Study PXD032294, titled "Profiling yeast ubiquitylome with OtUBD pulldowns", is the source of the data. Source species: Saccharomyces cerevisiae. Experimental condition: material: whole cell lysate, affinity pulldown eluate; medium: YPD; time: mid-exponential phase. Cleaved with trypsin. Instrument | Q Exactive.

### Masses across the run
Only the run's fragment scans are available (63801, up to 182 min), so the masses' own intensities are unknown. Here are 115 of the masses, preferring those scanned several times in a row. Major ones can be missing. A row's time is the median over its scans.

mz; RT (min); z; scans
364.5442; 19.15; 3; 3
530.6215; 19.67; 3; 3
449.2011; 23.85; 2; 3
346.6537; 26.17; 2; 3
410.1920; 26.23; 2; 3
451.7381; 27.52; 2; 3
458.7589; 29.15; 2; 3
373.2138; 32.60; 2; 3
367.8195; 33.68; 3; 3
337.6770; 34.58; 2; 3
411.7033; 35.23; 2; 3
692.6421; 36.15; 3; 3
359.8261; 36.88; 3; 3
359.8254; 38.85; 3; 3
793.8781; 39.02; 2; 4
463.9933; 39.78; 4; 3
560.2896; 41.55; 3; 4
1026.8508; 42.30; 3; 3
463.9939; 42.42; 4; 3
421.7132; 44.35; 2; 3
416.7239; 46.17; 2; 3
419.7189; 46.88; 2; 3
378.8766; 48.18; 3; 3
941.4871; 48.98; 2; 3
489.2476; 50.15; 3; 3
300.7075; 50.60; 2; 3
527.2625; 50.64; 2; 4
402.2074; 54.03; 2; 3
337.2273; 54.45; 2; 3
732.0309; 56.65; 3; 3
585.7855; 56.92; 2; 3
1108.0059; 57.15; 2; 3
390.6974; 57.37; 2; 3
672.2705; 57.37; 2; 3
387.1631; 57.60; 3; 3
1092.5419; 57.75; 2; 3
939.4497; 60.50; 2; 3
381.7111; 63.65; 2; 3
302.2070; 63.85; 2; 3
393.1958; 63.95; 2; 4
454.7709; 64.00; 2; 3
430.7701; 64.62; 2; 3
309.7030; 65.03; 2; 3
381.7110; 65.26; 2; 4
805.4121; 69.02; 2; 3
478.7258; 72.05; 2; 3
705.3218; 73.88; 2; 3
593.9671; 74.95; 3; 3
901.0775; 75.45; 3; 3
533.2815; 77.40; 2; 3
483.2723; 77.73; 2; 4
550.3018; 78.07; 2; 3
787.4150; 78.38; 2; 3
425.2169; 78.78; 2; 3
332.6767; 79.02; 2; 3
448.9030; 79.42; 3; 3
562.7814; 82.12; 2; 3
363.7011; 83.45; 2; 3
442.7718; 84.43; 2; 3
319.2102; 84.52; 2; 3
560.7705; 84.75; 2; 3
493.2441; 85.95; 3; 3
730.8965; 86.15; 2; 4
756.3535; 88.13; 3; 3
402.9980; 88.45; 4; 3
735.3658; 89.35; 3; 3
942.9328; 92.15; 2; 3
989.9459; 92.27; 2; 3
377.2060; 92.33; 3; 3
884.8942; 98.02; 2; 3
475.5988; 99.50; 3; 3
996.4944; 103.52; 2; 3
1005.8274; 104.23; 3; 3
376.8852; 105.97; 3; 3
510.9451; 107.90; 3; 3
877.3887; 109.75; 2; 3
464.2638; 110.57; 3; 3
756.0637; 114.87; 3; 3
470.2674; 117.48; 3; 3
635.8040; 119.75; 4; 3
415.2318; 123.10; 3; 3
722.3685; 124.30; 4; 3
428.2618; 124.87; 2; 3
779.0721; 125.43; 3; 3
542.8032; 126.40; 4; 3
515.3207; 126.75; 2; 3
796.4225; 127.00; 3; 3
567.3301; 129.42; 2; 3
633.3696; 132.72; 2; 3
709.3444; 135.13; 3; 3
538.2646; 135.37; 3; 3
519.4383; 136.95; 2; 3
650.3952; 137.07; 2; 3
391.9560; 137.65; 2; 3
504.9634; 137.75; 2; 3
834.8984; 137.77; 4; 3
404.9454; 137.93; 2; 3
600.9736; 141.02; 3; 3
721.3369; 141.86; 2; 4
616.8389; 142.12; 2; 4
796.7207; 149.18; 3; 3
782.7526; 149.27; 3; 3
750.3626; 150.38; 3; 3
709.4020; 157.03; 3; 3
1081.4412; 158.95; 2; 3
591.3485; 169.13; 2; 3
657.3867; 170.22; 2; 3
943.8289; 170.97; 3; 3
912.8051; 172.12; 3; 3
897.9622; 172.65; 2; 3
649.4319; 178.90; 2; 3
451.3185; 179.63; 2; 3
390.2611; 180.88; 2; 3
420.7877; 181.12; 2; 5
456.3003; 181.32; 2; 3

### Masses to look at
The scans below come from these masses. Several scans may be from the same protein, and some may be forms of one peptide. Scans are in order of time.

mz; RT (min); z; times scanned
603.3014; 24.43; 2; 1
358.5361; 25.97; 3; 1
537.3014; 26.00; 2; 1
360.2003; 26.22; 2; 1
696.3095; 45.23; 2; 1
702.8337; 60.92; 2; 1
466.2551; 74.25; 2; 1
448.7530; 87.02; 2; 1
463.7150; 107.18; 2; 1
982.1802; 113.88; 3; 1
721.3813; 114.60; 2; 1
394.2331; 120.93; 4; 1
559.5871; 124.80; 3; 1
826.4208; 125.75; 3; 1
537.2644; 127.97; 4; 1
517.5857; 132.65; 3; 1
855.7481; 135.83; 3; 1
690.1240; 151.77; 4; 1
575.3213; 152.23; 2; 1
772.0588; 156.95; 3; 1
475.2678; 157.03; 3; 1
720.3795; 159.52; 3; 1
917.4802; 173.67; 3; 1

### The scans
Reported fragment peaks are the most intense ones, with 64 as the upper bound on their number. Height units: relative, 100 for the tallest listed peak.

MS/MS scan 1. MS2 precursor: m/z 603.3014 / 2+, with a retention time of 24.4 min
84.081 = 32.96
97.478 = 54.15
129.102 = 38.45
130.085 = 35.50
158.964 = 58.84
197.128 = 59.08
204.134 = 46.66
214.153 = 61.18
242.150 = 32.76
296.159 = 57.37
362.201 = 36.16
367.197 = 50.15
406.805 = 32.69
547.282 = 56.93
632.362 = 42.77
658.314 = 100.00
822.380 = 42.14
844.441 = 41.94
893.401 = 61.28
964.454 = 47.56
Ions assigned:
204.134: y2+ +GK
362.201: y4+ +GT
547.282: y6+ +GQ
822.380: y8+ +M[Oxidation]Q
893.401: y9+ +A
964.454: y10+ +A
242.150: b2+ +QL
129.102: y1-H2O+
130.085: y1-NH3+
658.314: y7-NH3+
296.159: b3-NH3+
367.197: b4-NH3+
214.153: a2+
84.081: immonium K-NH3
Possible sequences:
- QLAAM[Oxidation]QGQGTGK, probability 0.99
From: Golgi to ER traffic protein 2 (GET2, P40056)

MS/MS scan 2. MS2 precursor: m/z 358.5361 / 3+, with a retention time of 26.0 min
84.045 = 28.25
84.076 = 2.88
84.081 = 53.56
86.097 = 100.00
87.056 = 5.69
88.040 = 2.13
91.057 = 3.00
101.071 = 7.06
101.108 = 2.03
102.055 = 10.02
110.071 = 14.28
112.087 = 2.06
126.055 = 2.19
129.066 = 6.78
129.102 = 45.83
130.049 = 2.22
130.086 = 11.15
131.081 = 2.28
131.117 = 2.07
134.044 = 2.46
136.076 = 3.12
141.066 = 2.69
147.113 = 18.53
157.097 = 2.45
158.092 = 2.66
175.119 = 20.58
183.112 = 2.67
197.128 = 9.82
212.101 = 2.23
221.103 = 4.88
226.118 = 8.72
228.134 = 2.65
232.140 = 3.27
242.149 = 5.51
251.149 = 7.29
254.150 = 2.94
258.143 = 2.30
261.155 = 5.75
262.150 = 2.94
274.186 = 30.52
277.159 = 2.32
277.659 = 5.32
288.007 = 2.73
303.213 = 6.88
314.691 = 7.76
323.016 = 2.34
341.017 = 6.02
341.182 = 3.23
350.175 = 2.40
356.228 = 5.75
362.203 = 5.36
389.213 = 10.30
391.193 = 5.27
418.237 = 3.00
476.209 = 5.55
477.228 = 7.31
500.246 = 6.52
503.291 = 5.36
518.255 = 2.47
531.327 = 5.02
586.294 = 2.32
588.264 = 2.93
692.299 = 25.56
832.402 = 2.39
Ions assigned:
147.113: y1+ +K
261.155: y2+ +N
131.081: y2++
362.203: y3+ +T
477.228: y4+ +D
356.228: b3+ +IKN
129.102: y1-H2O+
130.086: y1-NH3+
588.264: y5-NH3+
84.045: immonium Q-NH3
84.081: immonium K-NH3
86.097: immonium L/I
87.056: immonium N
88.040: immonium D
101.071: immonium Q
101.108: immonium K
Possible sequences:
- IKNLQDTNK, probability 0.99
From: Golgi to ER traffic protein 2 (GET2, P40056)

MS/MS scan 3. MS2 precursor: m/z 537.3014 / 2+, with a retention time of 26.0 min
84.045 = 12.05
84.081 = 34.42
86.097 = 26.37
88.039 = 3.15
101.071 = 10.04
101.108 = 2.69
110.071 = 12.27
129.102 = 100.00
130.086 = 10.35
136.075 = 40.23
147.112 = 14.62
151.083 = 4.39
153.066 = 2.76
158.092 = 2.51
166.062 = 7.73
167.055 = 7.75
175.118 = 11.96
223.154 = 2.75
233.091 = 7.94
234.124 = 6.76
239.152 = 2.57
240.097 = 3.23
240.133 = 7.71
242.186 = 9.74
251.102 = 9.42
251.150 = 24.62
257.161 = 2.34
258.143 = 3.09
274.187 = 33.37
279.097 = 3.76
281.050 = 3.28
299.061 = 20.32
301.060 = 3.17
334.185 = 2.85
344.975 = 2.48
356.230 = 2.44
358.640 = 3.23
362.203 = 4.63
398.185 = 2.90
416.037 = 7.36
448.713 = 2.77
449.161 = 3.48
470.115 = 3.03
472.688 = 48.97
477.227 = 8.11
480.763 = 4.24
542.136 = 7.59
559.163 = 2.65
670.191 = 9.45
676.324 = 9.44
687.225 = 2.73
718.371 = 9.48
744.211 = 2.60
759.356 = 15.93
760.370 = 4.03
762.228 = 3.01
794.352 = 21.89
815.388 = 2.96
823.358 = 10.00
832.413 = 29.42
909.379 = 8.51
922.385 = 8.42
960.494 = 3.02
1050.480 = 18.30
Same neutral mass as scan 2, in a different charge state and at about the same time. The peaks in common include that scan's b3+, y1+, y3+ and y4+.
Ions assigned:
147.112: y1+ +K
362.203: y3+ +TN
477.227: y4+ +D
718.371: y6+ +LQ
832.413: y7+ +N
960.494: y8+ +K
480.763: y8++
242.186: b2+ +IK
356.230: b3+ +N
129.102: y1-H2O+
130.086: y1-NH3+
815.388: y7-NH3+
84.045: immonium Q-NH3
84.081: immonium K-NH3
86.097: immonium L/I
88.039: immonium D
101.071: immonium Q
101.108: immonium K
Possible sequences:
- IKNLQDTNK, probability 0.99
From: Golgi to ER traffic protein 2 (GET2, P40056)

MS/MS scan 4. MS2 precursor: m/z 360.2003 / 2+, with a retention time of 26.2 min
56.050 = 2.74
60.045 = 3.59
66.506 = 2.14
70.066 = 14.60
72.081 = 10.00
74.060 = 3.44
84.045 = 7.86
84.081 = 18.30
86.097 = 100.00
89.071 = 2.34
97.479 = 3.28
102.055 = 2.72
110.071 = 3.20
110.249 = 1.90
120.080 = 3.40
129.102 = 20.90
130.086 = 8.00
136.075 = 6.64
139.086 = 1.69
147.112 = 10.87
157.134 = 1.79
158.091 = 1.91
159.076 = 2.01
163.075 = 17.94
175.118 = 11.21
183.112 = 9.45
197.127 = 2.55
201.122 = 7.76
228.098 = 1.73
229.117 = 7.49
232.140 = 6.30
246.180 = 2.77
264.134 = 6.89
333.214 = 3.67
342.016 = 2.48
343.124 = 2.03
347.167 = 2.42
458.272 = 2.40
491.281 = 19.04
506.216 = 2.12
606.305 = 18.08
Ions assigned:
147.112: y1+ +K
246.180: y2+ +V
333.214: y3+ +S
491.281: y5+ +SA
606.305: y6+ +D
229.117: b2+ +LD
129.102: y1-H2O+
130.086: y1-NH3+
201.122: a2+
159.076: int. SA
60.045: immonium S
72.081: immonium V
84.081: immonium K-NH3
86.097: immonium L/I
Possible sequences:
- LDSASVK, probability 0.98
From: U3 small nucleolar RNA-associated protein 6 (UTP6, Q02354)

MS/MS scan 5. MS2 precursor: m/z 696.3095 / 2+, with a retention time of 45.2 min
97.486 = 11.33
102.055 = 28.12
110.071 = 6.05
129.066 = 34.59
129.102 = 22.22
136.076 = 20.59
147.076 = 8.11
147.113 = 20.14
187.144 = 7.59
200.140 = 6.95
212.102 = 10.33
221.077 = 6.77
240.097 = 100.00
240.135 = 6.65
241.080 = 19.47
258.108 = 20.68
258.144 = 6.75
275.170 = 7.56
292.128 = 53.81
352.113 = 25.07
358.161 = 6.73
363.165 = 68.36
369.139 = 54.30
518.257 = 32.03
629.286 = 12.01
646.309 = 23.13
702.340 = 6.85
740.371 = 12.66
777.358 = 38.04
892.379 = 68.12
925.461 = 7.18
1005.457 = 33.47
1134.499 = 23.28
Ions assigned:
147.113: y1+ +K
275.170: y2+ +Q
518.257: y4+ +NE
646.309: y5+ +Q
777.358: y6+ +M
892.379: y7+ +D
1005.457: y8+ +L
1134.499: y9+ +E
258.108: b2+ +EQ
129.102: y1-H2O+
258.144: y2-NH3+
629.286: y5-NH3+
240.097: b2-H2O+
241.080: b2-NH3+
369.139: b3-H2O+
102.055: a1+
358.161: int. ELD
Possible sequences:
- EQELDMQNEQK, probability 0.99
From: U3 small nucleolar RNA-associated protein 6 (UTP6, Q02354)

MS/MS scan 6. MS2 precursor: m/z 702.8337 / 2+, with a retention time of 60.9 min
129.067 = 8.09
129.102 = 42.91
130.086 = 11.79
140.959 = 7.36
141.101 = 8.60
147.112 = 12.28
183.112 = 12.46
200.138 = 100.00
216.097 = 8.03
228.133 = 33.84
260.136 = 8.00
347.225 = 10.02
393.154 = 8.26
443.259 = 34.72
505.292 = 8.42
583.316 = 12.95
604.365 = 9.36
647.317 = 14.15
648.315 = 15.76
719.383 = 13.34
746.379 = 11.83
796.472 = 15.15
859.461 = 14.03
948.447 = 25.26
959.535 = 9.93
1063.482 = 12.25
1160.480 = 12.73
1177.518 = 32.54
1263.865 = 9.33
Ions assigned:
147.112: y1+ +K
347.225: y3+ +SL
505.292: y5+ +SA
604.365: y6+ +V
719.383: y7+ +D
948.447: y9+ +NN[Deamidated]
1063.482: y10+ +D
1177.518: y11+ +N
228.133: b2+ +NI
129.102: y1-H2O+
130.086: y1-NH3+
1160.480: y11-NH3+
200.138: a2+
Possible sequences:
- NINDNN[Deamidated]DVSASLK, probability 0.65
- NINDN[Deamidated]NDVSASLK, probability 0.30
From: Eukaryotic translation initiation factor 3 subunit B (PRT1, P06103)

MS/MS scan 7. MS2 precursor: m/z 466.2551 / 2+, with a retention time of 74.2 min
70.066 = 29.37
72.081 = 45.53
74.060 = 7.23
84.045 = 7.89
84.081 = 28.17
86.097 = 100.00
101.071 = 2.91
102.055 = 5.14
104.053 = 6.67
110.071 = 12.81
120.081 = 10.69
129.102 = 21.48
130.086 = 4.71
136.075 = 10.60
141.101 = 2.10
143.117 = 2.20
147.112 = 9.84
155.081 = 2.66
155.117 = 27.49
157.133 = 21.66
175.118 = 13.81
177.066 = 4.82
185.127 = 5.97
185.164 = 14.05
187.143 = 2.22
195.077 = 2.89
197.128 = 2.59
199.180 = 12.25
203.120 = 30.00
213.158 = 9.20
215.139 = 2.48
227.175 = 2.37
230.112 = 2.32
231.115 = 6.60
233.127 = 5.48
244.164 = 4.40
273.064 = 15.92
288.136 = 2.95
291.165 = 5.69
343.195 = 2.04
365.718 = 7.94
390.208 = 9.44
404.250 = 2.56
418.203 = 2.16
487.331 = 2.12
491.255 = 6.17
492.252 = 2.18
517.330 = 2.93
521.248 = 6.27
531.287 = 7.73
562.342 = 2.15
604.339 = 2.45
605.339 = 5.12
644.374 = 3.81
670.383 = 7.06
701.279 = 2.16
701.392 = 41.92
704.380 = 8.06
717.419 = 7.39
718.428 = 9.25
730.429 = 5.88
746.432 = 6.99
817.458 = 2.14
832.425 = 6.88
Ions assigned:
175.118: y1+ +R
418.203: y3+ +NE
531.287: y4+ +I
644.374: y5+ +L
701.392: y6+ +G
832.425: y7+ +M
231.115: b2+ +VM
288.136: b3+ +G
203.120: a2+
199.180: int. LI-CO
227.175: int. LI
72.081: immonium V
84.045: immonium E-H2O
86.097: immonium L/I
102.055: immonium E
104.053: immonium M
Possible sequences:
- VMGLINER, probability 0.99
From: U3 small nucleolar RNA-associated protein 6 (UTP6, Q02354)
Probably co-isolated: VILITGASR, 2+, precursor 465.29. Ions: b2+ 213.158, y4+ 390.208, y5+ 491.255, y6+ 604.339, y7+ 717.419

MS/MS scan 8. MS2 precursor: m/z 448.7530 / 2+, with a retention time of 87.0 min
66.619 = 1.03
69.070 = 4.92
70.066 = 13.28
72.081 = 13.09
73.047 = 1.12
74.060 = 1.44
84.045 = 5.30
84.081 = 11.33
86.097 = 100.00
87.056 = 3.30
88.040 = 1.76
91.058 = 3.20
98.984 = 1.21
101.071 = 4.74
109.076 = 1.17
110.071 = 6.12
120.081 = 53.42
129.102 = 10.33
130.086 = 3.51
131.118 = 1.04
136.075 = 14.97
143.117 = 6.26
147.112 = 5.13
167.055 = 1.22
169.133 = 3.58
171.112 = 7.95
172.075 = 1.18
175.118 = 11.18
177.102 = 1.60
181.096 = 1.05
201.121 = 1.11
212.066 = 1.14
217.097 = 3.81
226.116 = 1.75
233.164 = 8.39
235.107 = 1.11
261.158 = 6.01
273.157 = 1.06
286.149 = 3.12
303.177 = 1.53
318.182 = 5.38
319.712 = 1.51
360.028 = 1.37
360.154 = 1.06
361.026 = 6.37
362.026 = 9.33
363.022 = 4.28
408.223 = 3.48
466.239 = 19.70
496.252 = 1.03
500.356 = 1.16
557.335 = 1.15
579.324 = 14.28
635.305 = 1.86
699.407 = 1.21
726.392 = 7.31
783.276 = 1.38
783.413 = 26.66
Ions assigned:
175.118: y1+ +R
303.177: y2+ +Q
466.239: y3+ +Y
579.324: y4+ +I
726.392: y5+ +F
783.413: y6+ +G
171.112: b2+ +IG
318.182: b3+ +F
286.149: y2-NH3+
143.117: a2+
233.164: int. FI-CO
261.158: int. FI
84.045: immonium Q-NH3
86.097: immonium L/I
101.071: immonium Q
120.081: immonium F
136.075: immonium Y
Possible sequences:
- IGFIYQR, probability 0.99
From: U3 small nucleolar RNA-associated protein 6 (UTP6, Q02354)

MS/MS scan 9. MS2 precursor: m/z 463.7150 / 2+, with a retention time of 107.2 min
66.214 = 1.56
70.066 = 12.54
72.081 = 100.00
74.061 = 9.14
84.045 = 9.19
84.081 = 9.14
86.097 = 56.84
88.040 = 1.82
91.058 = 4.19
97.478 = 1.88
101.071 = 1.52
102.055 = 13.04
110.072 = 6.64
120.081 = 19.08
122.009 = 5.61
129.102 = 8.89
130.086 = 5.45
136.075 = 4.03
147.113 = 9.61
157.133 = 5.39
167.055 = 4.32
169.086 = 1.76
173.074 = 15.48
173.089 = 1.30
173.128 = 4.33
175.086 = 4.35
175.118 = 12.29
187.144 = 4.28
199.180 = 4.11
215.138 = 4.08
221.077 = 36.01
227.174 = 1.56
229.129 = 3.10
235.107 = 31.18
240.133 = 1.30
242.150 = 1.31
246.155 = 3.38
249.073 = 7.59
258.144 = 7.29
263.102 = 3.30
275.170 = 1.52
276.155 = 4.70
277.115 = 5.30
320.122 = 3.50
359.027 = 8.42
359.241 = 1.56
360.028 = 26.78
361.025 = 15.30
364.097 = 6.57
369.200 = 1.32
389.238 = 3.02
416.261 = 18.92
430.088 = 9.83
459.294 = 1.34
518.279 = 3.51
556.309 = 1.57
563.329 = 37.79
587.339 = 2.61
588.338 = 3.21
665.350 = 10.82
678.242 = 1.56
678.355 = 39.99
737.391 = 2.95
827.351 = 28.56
Ions assigned:
175.118: y1+ +R
246.155: y2+ +A
359.241: y3+ +L
416.261: y4+ +G
563.329: y5+ +F
678.355: y6+ +D
827.351: y7+ +C[Methylthio]
249.073: b2+ +VC[Methylthio]
364.097: b3+ +D
229.129: y2-NH3+
221.077: a2+
235.107: int. DF-CO
242.150: int. GLA
263.102: int. DF
320.122: int. DFG
72.081: immonium V
86.097: immonium L/I
88.040: immonium D
120.081: immonium F
Possible sequences:
- VC[Methylthio]DFGLAR, probability 0.99
From: Mitogen-activated protein kinase FUS3 (FUS3, P16892) (or a close relative)

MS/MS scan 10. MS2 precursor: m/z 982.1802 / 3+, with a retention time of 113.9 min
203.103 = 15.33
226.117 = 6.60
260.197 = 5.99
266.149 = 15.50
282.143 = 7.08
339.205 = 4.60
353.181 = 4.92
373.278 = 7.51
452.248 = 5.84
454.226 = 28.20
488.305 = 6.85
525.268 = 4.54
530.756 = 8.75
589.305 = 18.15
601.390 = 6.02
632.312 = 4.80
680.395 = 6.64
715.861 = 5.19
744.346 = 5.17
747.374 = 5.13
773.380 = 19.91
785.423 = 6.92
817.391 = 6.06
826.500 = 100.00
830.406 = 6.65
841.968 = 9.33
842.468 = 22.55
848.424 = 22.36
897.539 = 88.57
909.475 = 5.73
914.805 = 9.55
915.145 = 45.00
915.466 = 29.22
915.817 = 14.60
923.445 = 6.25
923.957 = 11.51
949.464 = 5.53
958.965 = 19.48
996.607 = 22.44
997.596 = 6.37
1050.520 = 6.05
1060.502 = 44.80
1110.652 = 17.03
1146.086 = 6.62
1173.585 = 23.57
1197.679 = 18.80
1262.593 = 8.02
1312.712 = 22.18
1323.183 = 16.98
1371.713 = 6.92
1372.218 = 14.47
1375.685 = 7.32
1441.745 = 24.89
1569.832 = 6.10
Ions assigned:
260.197: y2+ +LK
373.278: y3+ +L
488.305: y4+ +D
601.390: y5+ +L
826.500: y7+ +PQ
897.539: y8+ +A
996.607: y9+ +V
1110.652: y10+ +N
1197.679: y11+ +S
1312.712: y12+ +D
1441.745: y13+ +E
1569.832: y14+ +K
785.423: y14++
841.968: y15++ +I
1146.086: y21++
1323.183: y25++
1371.713: y26++ +P
914.805: y26+++
203.103: b2+ +TT
949.464: b10+
1050.520: b11+ +T
1262.593: b13+ +PD
1375.685: b14+ +I
282.143: b3-H2O+
773.380: b8-H2O+
226.117: int. PQ
266.149: int. PPA
353.181: int. PPAS
452.248: int. PPASV
454.226: int. PQLD
589.305: int. PPASVH
680.395: int. PQLDLL
1372.218: y26++ M+1
Possible sequences:
- TTPPASVHSATPDIKEDSNVAPQLDLLK, probability 0.99
From: Golgi to ER traffic protein 2 (GET2, P40056)

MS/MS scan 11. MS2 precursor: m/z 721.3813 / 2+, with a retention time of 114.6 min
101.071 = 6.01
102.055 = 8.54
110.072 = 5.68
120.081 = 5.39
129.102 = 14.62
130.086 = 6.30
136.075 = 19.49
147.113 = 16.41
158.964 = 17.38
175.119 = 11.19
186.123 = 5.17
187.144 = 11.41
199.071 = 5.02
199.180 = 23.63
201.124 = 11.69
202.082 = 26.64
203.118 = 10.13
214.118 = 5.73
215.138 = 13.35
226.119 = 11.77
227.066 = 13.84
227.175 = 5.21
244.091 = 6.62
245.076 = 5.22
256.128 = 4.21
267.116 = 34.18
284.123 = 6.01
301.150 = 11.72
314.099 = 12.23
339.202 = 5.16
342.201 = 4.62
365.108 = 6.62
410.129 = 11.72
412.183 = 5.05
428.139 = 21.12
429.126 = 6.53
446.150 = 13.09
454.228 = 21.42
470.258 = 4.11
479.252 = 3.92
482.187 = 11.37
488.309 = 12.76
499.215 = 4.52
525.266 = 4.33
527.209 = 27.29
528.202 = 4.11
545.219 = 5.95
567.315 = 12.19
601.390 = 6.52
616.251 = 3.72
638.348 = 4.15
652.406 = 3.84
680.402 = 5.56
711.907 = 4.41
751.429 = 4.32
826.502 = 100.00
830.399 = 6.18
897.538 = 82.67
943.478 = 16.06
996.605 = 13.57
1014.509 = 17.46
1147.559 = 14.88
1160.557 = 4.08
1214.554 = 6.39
Against scan 10, the neutral mass is about 1502.77 Da lighter. Recurring here: scan 10's y4+, y5+, y7+, y8+ and y9+.
Ions assigned:
147.113: y1+ +K
488.309: y4+ +DLL
601.390: y5+ +L
826.502: y7+ +PQ
897.538: y8+ +A
996.605: y9+ +V
245.076: b2+ +ED
446.150: b4+ +SN
545.219: b5+ +V
616.251: b6+ +A
129.102: y1-H2O+
130.086: y1-NH3+
227.066: b2-H2O+
314.099: b3-H2O+
428.139: b4-H2O+
429.126: b4-NH3+
527.209: b5-H2O+
102.055: a1+
186.123: int. NV-CO
199.180: int. LL-CO
202.082: int. SN
214.118: int. NV
226.119: int. PQ
227.175: int. LL
301.150: int. SNV
339.202: int. PQL
342.201: int. LDL
454.228: int. PQLD
470.258: int. QLDL
567.315: int. PQLDL
101.071: immonium Q
Possible sequences:
- EDSNVAPQLDLLK, probability 0.99
From: Golgi to ER traffic protein 2 (GET2, P40056)

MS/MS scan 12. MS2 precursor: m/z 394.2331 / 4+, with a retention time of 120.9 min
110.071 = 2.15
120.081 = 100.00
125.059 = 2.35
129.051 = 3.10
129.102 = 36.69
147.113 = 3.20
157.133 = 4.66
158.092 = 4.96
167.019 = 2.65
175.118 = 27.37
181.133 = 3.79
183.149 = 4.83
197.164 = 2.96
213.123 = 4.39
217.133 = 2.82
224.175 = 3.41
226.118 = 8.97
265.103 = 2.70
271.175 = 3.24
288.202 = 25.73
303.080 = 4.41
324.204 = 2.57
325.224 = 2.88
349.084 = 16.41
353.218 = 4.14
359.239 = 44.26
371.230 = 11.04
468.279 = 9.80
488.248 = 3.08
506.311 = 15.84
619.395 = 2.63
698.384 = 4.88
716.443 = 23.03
Ions assigned:
175.118: y1+ +R
288.202: y2+ +L
359.239: y3+ +A
506.311: y4+ +F
619.395: y5+ +L
716.443: y6+ +P
371.230: b3+ +KIE
468.279: b4+ +P
158.092: y1-NH3+
271.175: y2-NH3+
224.175: b2-H2O+
353.218: b3-H2O+
488.248: int. PFDK
698.384: int. PFDKPL
120.081: immonium F
Possible sequences:
- KIEPFDKPLFALR, probability 0.99
From: Mitogen-activated protein kinase FUS3 (FUS3, P16892)

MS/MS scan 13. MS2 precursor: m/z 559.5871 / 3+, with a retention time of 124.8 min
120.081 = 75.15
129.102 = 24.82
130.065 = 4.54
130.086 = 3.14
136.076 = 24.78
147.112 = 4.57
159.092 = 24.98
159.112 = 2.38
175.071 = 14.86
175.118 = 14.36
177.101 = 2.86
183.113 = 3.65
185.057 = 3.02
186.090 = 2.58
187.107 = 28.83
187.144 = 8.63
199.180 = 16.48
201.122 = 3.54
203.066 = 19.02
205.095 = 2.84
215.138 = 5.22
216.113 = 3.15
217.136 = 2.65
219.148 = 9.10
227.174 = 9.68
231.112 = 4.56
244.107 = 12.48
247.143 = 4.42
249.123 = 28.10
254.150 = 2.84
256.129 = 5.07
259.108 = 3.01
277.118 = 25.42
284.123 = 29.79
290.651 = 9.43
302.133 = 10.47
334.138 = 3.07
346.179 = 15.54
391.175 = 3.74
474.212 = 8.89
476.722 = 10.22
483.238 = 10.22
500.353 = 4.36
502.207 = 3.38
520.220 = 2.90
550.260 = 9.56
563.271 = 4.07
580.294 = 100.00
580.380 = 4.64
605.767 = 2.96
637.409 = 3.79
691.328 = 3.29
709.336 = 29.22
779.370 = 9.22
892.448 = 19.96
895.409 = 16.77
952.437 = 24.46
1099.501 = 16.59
Ions assigned:
175.118: y1+ +R
346.179: y3+ +GN
483.238: y4+ +H
580.294: y5+ +P
290.651: y5++
709.336: y6+ +E
895.409: y7+ +W
952.437: y8+ +G
476.722: y8++
1099.501: y9+ +F
550.260: y9++
203.066: b2+ +DS
302.133: b3+ +V
563.271: y5-NH3+
691.328: y6-H2O+
605.767: y10-H2O++
185.057: b2-H2O+
284.123: b3-H2O+
175.071: a2+
159.112: int. SV-CO
177.101: int. FG-CO
187.107: int. SV
205.095: int. FG
216.113: int. GW-CO
219.148: int. VF-CO
244.107: int. GW
247.143: int. VF
249.123: int. FE-CO
259.108: int. FE-H2O
277.118: int. FE
334.138: int. EFG
391.175: int. FGW
520.220: int. EFGW
120.081: immonium F
159.092: immonium W
Possible sequences:
- DSVFEFGWEPHGNR, probability 0.99
From: Eukaryotic translation initiation factor 3 subunit B (PRT1, P06103)

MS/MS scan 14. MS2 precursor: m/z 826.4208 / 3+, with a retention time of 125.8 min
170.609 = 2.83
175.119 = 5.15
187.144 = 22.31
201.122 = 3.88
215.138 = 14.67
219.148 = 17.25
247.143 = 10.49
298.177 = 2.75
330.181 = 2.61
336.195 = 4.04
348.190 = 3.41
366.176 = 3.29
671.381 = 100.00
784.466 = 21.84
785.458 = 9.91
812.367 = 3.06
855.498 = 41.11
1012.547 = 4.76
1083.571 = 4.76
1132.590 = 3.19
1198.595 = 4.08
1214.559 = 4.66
Ions assigned:
175.119: y1+ +R
671.381: y6+
336.195: y6++
784.466: y7+ +I
855.498: y8+ +A
1132.590: y10+ +NY
247.143: b2+ +FV
348.190: b3+ +T
1012.547: b9+
1083.571: b10+ +A
1198.595: b11+ +D
330.181: b3-H2O+
219.148: a2+
187.144: int. TI-CO
201.122: int. VT
215.138: int. TI
366.176: int. VHE
Possible sequences:
- FVTISVHEVADM[Oxidation]NYAIPANTIR, probability 0.90
From: Eukaryotic translation initiation factor 3 subunit B (PRT1, P06103)

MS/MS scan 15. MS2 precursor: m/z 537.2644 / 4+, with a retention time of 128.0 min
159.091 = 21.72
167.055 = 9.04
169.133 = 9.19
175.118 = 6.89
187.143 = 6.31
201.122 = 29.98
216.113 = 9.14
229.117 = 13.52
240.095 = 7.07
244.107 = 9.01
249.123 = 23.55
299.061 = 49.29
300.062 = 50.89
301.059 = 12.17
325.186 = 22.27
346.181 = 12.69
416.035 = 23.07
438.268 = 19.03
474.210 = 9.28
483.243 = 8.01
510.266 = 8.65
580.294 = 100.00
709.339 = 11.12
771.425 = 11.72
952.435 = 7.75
Relative to scan 13, the neutral mass is about 469.29 Da heavier. Recurring here: scan 13's y1+, y3+, y4+, y5+, y6+ and y8+. Shifted by that mass: scan 13's b3+ to 771.425 (b7+ here).
Ions assigned:
175.118: y1+ +R
346.181: y3+ +GN
483.243: y4+ +H
580.294: y5+ +P
709.339: y6+ +E
952.435: y8+ +GW
229.117: b2+ +VE
771.425: b7+
201.122: a2+
216.113: int. GW-CO
244.107: int. GW
159.091: immonium W
Possible sequences:
- VELKDSVFEFGWEPHGNR, probability 0.90
From: Eukaryotic translation initiation factor 3 subunit B (PRT1, P06103)

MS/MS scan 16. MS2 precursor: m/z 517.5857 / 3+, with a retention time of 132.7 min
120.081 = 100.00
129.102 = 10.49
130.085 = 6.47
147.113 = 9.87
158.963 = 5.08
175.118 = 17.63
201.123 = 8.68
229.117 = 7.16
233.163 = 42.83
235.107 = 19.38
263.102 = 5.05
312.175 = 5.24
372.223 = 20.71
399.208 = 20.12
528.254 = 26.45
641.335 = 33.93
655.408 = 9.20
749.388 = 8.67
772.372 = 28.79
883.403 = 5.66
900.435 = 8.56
Ions assigned:
175.118: y1+ +R
312.175: y2+ +H
399.208: y3+ +S
528.254: y4+ +E
641.335: y5+ +I
772.372: y6+ +M
900.435: y7+ +Q
883.403: y7-NH3+
233.163: a2+
201.123: int. ID-CO
229.117: int. ID
235.107: int. DF-CO
263.102: int. DF
120.081: immonium F
Possible sequences:
- FIDFQQMIESHR, probability 0.99
From: Phosphatidylinositol N-acetylglucosaminyltransferase GPI3 subunit (SPT14, P32363)

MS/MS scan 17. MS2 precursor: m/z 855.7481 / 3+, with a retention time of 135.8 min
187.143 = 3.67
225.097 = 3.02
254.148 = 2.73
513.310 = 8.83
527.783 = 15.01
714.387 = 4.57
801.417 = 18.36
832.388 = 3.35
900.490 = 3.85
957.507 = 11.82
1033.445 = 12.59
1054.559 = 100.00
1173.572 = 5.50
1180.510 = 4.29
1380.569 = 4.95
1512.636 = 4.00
Ions assigned:
513.310: y5+
714.387: y7+ +SN
801.417: y8+ +S
900.490: y9+ +V
957.507: y10+ +G
1054.559: y11+ +P
527.783: y11++
1033.445: b10+
1180.510: b11+ +F
1173.572: y23-NH3++
1380.569: b13-H2O+
254.148: int. PGV
Possible sequences:
- DSSGSIDKNEFMSIPGVSSNPLAGR, probability 0.90
From: Calcineurin subunit B (CNB1, P25296)

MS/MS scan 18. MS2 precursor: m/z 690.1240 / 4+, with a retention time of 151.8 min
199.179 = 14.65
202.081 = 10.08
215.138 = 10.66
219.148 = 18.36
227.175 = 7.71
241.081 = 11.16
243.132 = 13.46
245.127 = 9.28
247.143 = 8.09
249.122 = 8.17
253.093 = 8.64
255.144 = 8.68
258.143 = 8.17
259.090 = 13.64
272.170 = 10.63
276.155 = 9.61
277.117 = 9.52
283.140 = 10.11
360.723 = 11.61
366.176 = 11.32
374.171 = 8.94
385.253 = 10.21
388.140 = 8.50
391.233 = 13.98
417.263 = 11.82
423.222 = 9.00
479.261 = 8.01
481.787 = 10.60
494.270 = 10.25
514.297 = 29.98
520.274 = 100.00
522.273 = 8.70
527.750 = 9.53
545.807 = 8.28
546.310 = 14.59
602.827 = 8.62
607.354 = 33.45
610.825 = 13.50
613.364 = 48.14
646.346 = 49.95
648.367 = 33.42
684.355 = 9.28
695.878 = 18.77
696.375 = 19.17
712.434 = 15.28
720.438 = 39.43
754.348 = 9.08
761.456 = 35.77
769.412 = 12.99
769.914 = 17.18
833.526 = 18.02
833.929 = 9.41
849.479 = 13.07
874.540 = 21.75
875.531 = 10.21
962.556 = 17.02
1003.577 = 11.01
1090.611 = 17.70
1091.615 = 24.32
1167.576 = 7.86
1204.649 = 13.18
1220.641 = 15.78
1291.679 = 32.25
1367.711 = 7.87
Ions assigned:
276.155: y2+ +EK
423.222: y3+ +F
520.274: y4+ +P
648.367: y5+ +K
761.456: y6+ +L
874.540: y7+ +I
1003.577: y8+ +E
1090.611: y9+ +S
545.807: y9++
1204.649: y10+ +N
602.827: y10++
1291.679: y11+ +S
646.346: y11++
695.878: y12++ +V
769.412: y13++ +F
833.929: y14++ +E
494.270: b4+
607.354: b5+ +L
720.438: b6+ +L
360.723: b6++
833.526: b7+ +L
417.263: b7++
962.556: b8+ +E
481.787: b8++
1091.615: b9+ +E
546.310: b9++
1220.641: b10+ +E
610.825: b10++
1367.711: b11+ +F
684.355: b11++
258.143: y2-H2O+
199.179: int. LL-CO
202.081: int. SN
215.138: int. LE-CO
219.148: int. FV-CO
227.175: int. LL
241.081: int. EE-H2O
243.132: int. LE
245.127: int. PF
247.143: int. FV
249.122: int. EF-CO
253.093: int. DH
259.090: int. EE
277.117: int. EF
366.176: int. DHL
374.171: int. PFE
479.261: int. DHLL
696.375: y12++ M+1
769.914: y13++ M+1
Possible sequences:
- IKDHLLLEEEFVSNSEILKPFEK, probability 0.99
From: 26S proteasome regulatory subunit 4 homolog (RPT2, P40327)

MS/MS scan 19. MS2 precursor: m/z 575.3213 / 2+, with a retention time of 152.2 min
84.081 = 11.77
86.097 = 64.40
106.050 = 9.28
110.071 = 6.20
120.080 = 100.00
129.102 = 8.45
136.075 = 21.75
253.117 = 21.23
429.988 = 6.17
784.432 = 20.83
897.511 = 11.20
Ions assigned:
106.050: y1+ +S
253.117: y2+ +F
784.432: b6+
897.511: b7+ +I
84.081: immonium K-NH3
86.097: immonium L/I
120.080: immonium F
Possible sequences:
- KLIWNEIFS, probability 0.90
From: Mitogen-activated protein kinase FUS3 (FUS3, P16892)

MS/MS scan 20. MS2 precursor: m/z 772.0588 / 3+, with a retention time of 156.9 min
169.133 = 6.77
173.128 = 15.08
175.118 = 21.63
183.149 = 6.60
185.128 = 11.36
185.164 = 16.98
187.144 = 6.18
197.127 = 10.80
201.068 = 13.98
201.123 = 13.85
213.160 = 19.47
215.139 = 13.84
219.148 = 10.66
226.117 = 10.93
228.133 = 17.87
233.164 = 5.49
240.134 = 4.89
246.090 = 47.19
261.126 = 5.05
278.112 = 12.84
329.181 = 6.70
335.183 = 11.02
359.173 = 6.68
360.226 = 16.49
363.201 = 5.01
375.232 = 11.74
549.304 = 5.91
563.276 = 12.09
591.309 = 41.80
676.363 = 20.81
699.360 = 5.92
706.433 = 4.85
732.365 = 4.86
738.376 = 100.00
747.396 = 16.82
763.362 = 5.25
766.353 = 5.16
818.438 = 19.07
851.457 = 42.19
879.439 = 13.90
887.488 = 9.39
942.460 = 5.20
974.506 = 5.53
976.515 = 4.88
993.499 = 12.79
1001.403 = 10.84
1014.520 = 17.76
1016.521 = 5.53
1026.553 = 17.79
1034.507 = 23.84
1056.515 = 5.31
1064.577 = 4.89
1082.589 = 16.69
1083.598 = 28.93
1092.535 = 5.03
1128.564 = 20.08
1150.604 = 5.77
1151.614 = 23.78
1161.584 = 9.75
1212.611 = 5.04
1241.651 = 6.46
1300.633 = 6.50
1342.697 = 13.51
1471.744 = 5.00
Ions assigned:
175.118: y1+ +R
375.232: y3+ +SL
591.309: y5+ +SE
738.376: y6+ +F
851.457: y7+ +L
1014.520: y8+ +Y
1128.564: y9+ +N
1241.651: y10+ +L
1342.697: y11+ +T
1471.744: y12+ +E
246.090: b2+ +MN
359.173: b3+ +I
732.365: b12++
173.128: int. SL-CO
187.144: int. TL-CO
197.127: int. TL-H2O
201.123: int. SL
215.139: int. TL
228.133: int. NI
278.112: int. NY
329.181: int. TLN
Possible sequences:
- MNIELNKETLNYLFSESLR, probability 0.90
From: U3 small nucleolar RNA-associated protein 6 (UTP6, Q02354)

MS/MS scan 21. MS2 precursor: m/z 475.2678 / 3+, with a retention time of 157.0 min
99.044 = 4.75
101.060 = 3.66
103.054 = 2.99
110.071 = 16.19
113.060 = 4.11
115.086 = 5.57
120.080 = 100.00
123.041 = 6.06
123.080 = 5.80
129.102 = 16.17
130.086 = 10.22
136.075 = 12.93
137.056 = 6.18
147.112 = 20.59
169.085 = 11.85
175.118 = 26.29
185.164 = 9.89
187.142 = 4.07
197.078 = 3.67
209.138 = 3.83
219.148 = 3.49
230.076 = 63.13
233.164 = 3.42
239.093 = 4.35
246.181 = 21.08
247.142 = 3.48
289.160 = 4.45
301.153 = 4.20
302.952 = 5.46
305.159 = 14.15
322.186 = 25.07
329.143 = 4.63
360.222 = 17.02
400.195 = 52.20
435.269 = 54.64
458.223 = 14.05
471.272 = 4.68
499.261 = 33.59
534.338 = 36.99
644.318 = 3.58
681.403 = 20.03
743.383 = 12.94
Ions assigned:
175.118: y1+ +R
322.186: y2+ +F
435.269: y3+ +I
534.338: y4+ +V
681.403: y5+ +F
400.195: b3+ +VYH
499.261: b4+ +V
743.383: b6+ +PF
305.159: y2-NH3+
219.148: int. FV-CO
247.142: int. FV
110.071: immonium H
120.080: immonium F
136.075: immonium Y
Possible sequences:
- VYHVPFFVIFR, probability 0.99
From: Phosphatidylinositol N-acetylglucosaminyltransferase GPI3 subunit (SPT14, P32363)

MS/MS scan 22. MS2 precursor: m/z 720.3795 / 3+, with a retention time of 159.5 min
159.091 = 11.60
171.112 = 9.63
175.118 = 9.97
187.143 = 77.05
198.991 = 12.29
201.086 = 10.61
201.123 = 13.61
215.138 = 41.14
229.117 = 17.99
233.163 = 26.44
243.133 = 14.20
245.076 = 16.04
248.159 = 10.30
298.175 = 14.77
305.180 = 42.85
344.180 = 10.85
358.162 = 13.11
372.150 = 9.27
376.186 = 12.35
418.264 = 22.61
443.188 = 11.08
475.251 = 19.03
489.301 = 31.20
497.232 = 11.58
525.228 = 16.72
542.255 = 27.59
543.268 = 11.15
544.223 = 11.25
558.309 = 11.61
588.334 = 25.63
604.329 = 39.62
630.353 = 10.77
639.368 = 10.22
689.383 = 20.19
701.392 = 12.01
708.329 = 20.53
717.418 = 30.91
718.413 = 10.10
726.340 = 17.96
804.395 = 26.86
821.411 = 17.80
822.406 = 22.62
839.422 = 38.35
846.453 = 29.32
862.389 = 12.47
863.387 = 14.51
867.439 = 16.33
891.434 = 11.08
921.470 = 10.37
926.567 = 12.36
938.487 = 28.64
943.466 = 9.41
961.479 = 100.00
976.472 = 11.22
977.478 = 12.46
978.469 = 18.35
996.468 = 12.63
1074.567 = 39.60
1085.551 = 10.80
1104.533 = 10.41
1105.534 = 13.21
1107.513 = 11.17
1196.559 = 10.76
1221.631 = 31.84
Ions assigned:
248.159: y2+ +TK
305.180: y3+ +G
418.264: y4+ +I
489.301: y5+ +A
604.329: y6+ +D
717.418: y7+ +I
846.453: y8+ +E
961.479: y9+ +D
1074.567: y10+ +I
1221.631: y11+ +F
171.112: b2+ +VA
542.255: b6+
726.340: b8+ +PS
839.422: b9+ +I
938.487: b10+ +V
1085.551: b11+ +F
201.123: y4-NH3++
943.466: y9-H2O+
525.228: b6-NH3+
708.329: b8-H2O+
821.411: b9-H2O+
921.470: b10-NH3+
215.138: int. EI-CO
229.117: int. ID
243.133: int. EI
245.076: int. DE
298.175: int. PSI
358.162: int. IDE
372.150: int. AGEN
376.186: int. FID
475.251: int. VFID
Possible sequences:
- VAGENAPSIVFIDEIDAIGTK, probability 0.99
From: 26S proteasome regulatory subunit 4 homolog (RPT2, P40327)

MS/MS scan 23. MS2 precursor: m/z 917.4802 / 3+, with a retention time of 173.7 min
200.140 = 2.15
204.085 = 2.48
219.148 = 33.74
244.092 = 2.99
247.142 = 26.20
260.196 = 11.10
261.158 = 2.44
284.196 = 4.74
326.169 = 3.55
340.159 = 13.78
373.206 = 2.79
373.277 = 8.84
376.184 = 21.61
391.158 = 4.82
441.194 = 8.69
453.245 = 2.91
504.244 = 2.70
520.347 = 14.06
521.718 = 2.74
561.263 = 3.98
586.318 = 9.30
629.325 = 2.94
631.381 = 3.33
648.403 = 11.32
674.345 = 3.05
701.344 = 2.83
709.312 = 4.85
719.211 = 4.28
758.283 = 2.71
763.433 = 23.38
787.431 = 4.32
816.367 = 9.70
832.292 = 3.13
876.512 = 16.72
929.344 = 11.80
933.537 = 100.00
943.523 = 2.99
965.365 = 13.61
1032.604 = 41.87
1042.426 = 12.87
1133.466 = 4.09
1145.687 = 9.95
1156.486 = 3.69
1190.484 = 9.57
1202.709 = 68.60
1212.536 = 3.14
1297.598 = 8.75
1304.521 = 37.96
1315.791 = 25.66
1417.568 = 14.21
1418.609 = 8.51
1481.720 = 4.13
Ions assigned: nothing assigned
Possible sequences: unidentified

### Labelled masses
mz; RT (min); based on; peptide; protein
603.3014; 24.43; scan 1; QLAAM[Oxidation]QGQGTGK; GET2
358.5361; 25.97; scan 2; IKNLQDTNK; GET2
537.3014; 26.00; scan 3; IKNLQDTNK; GET2
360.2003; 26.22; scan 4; LDSASVK; UTP6
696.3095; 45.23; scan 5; EQELDMQNEQK; UTP6
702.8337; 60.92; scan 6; NINDNN[Deamidated]DVSASLK (site uncertain); PRT1
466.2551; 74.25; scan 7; VMGLINER; UTP6
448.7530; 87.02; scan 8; IGFIYQR; UTP6
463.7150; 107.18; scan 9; VC[Methylthio]DFGLAR; FUS3 (or a close relative)
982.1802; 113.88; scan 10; TTPPASVHSATPDIKEDSNVAPQLDLLK; GET2
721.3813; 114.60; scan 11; EDSNVAPQLDLLK; GET2
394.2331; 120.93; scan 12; KIEPFDKPLFALR; FUS3
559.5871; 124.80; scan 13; DSVFEFGWEPHGNR; PRT1
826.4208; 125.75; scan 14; FVTISVHEVADM[Oxidation]NYAIPANTIR; PRT1
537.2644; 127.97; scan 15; VELKDSVFEFGWEPHGNR; PRT1
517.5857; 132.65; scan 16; FIDFQQMIESHR; SPT14
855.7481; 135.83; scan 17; DSSGSIDKNEFMSIPGVSSNPLAGR; CNB1
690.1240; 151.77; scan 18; IKDHLLLEEEFVSNSEILKPFEK; RPT2
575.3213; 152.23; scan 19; KLIWNEIFS; FUS3
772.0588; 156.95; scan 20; MNIELNKETLNYLFSESLR; UTP6
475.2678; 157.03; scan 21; VYHVPFFVIFR; SPT14
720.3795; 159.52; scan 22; VAGENAPSIVFIDEIDAIGTK; RPT2
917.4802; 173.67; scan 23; unassigned; -

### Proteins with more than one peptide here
- Scans 1, 2, 3, 10 and 11: 4 peptides of Golgi to ER traffic protein 2 (GET2, P40056). These scans cover residues 55-94 and 225-233 of its 285 residues.
- Scans 4, 5, 7, 8 and 20: 5 peptides of U3 small nucleolar RNA-associated protein 6 (UTP6, Q02354). These scans cover residues 92-98, 202-220, 300-318 and 398-404 of its 440 residues.
- Scans 6, 13, 14 and 15: 4 peptides of Eukaryotic translation initiation factor 3 subunit B (PRT1, P06103). These scans cover residues 483-522 and 588-600 of its 763 residues.
- Scans 9, 12 and 19: 3 peptides of Mitogen-activated protein kinase FUS3 (FUS3, P16892). These scans cover residues 43-55, 153-160 and 345-353 of its 353 residues. 1 of the peptides could also come from a close relative.
- Scans 16 and 21: 2 peptides of Phosphatidylinositol N-acetylglucosaminyltransferase GPI3 subunit (SPT14, P32363). These scans cover residues 59-69 and 245-256 of its 452 residues.
- Scans 18 and 22: 2 peptides of 26S proteasome regulatory subunit 4 homolog (RPT2, P40327). These scans cover residues 65-87 and 270-290 of its 437 residues.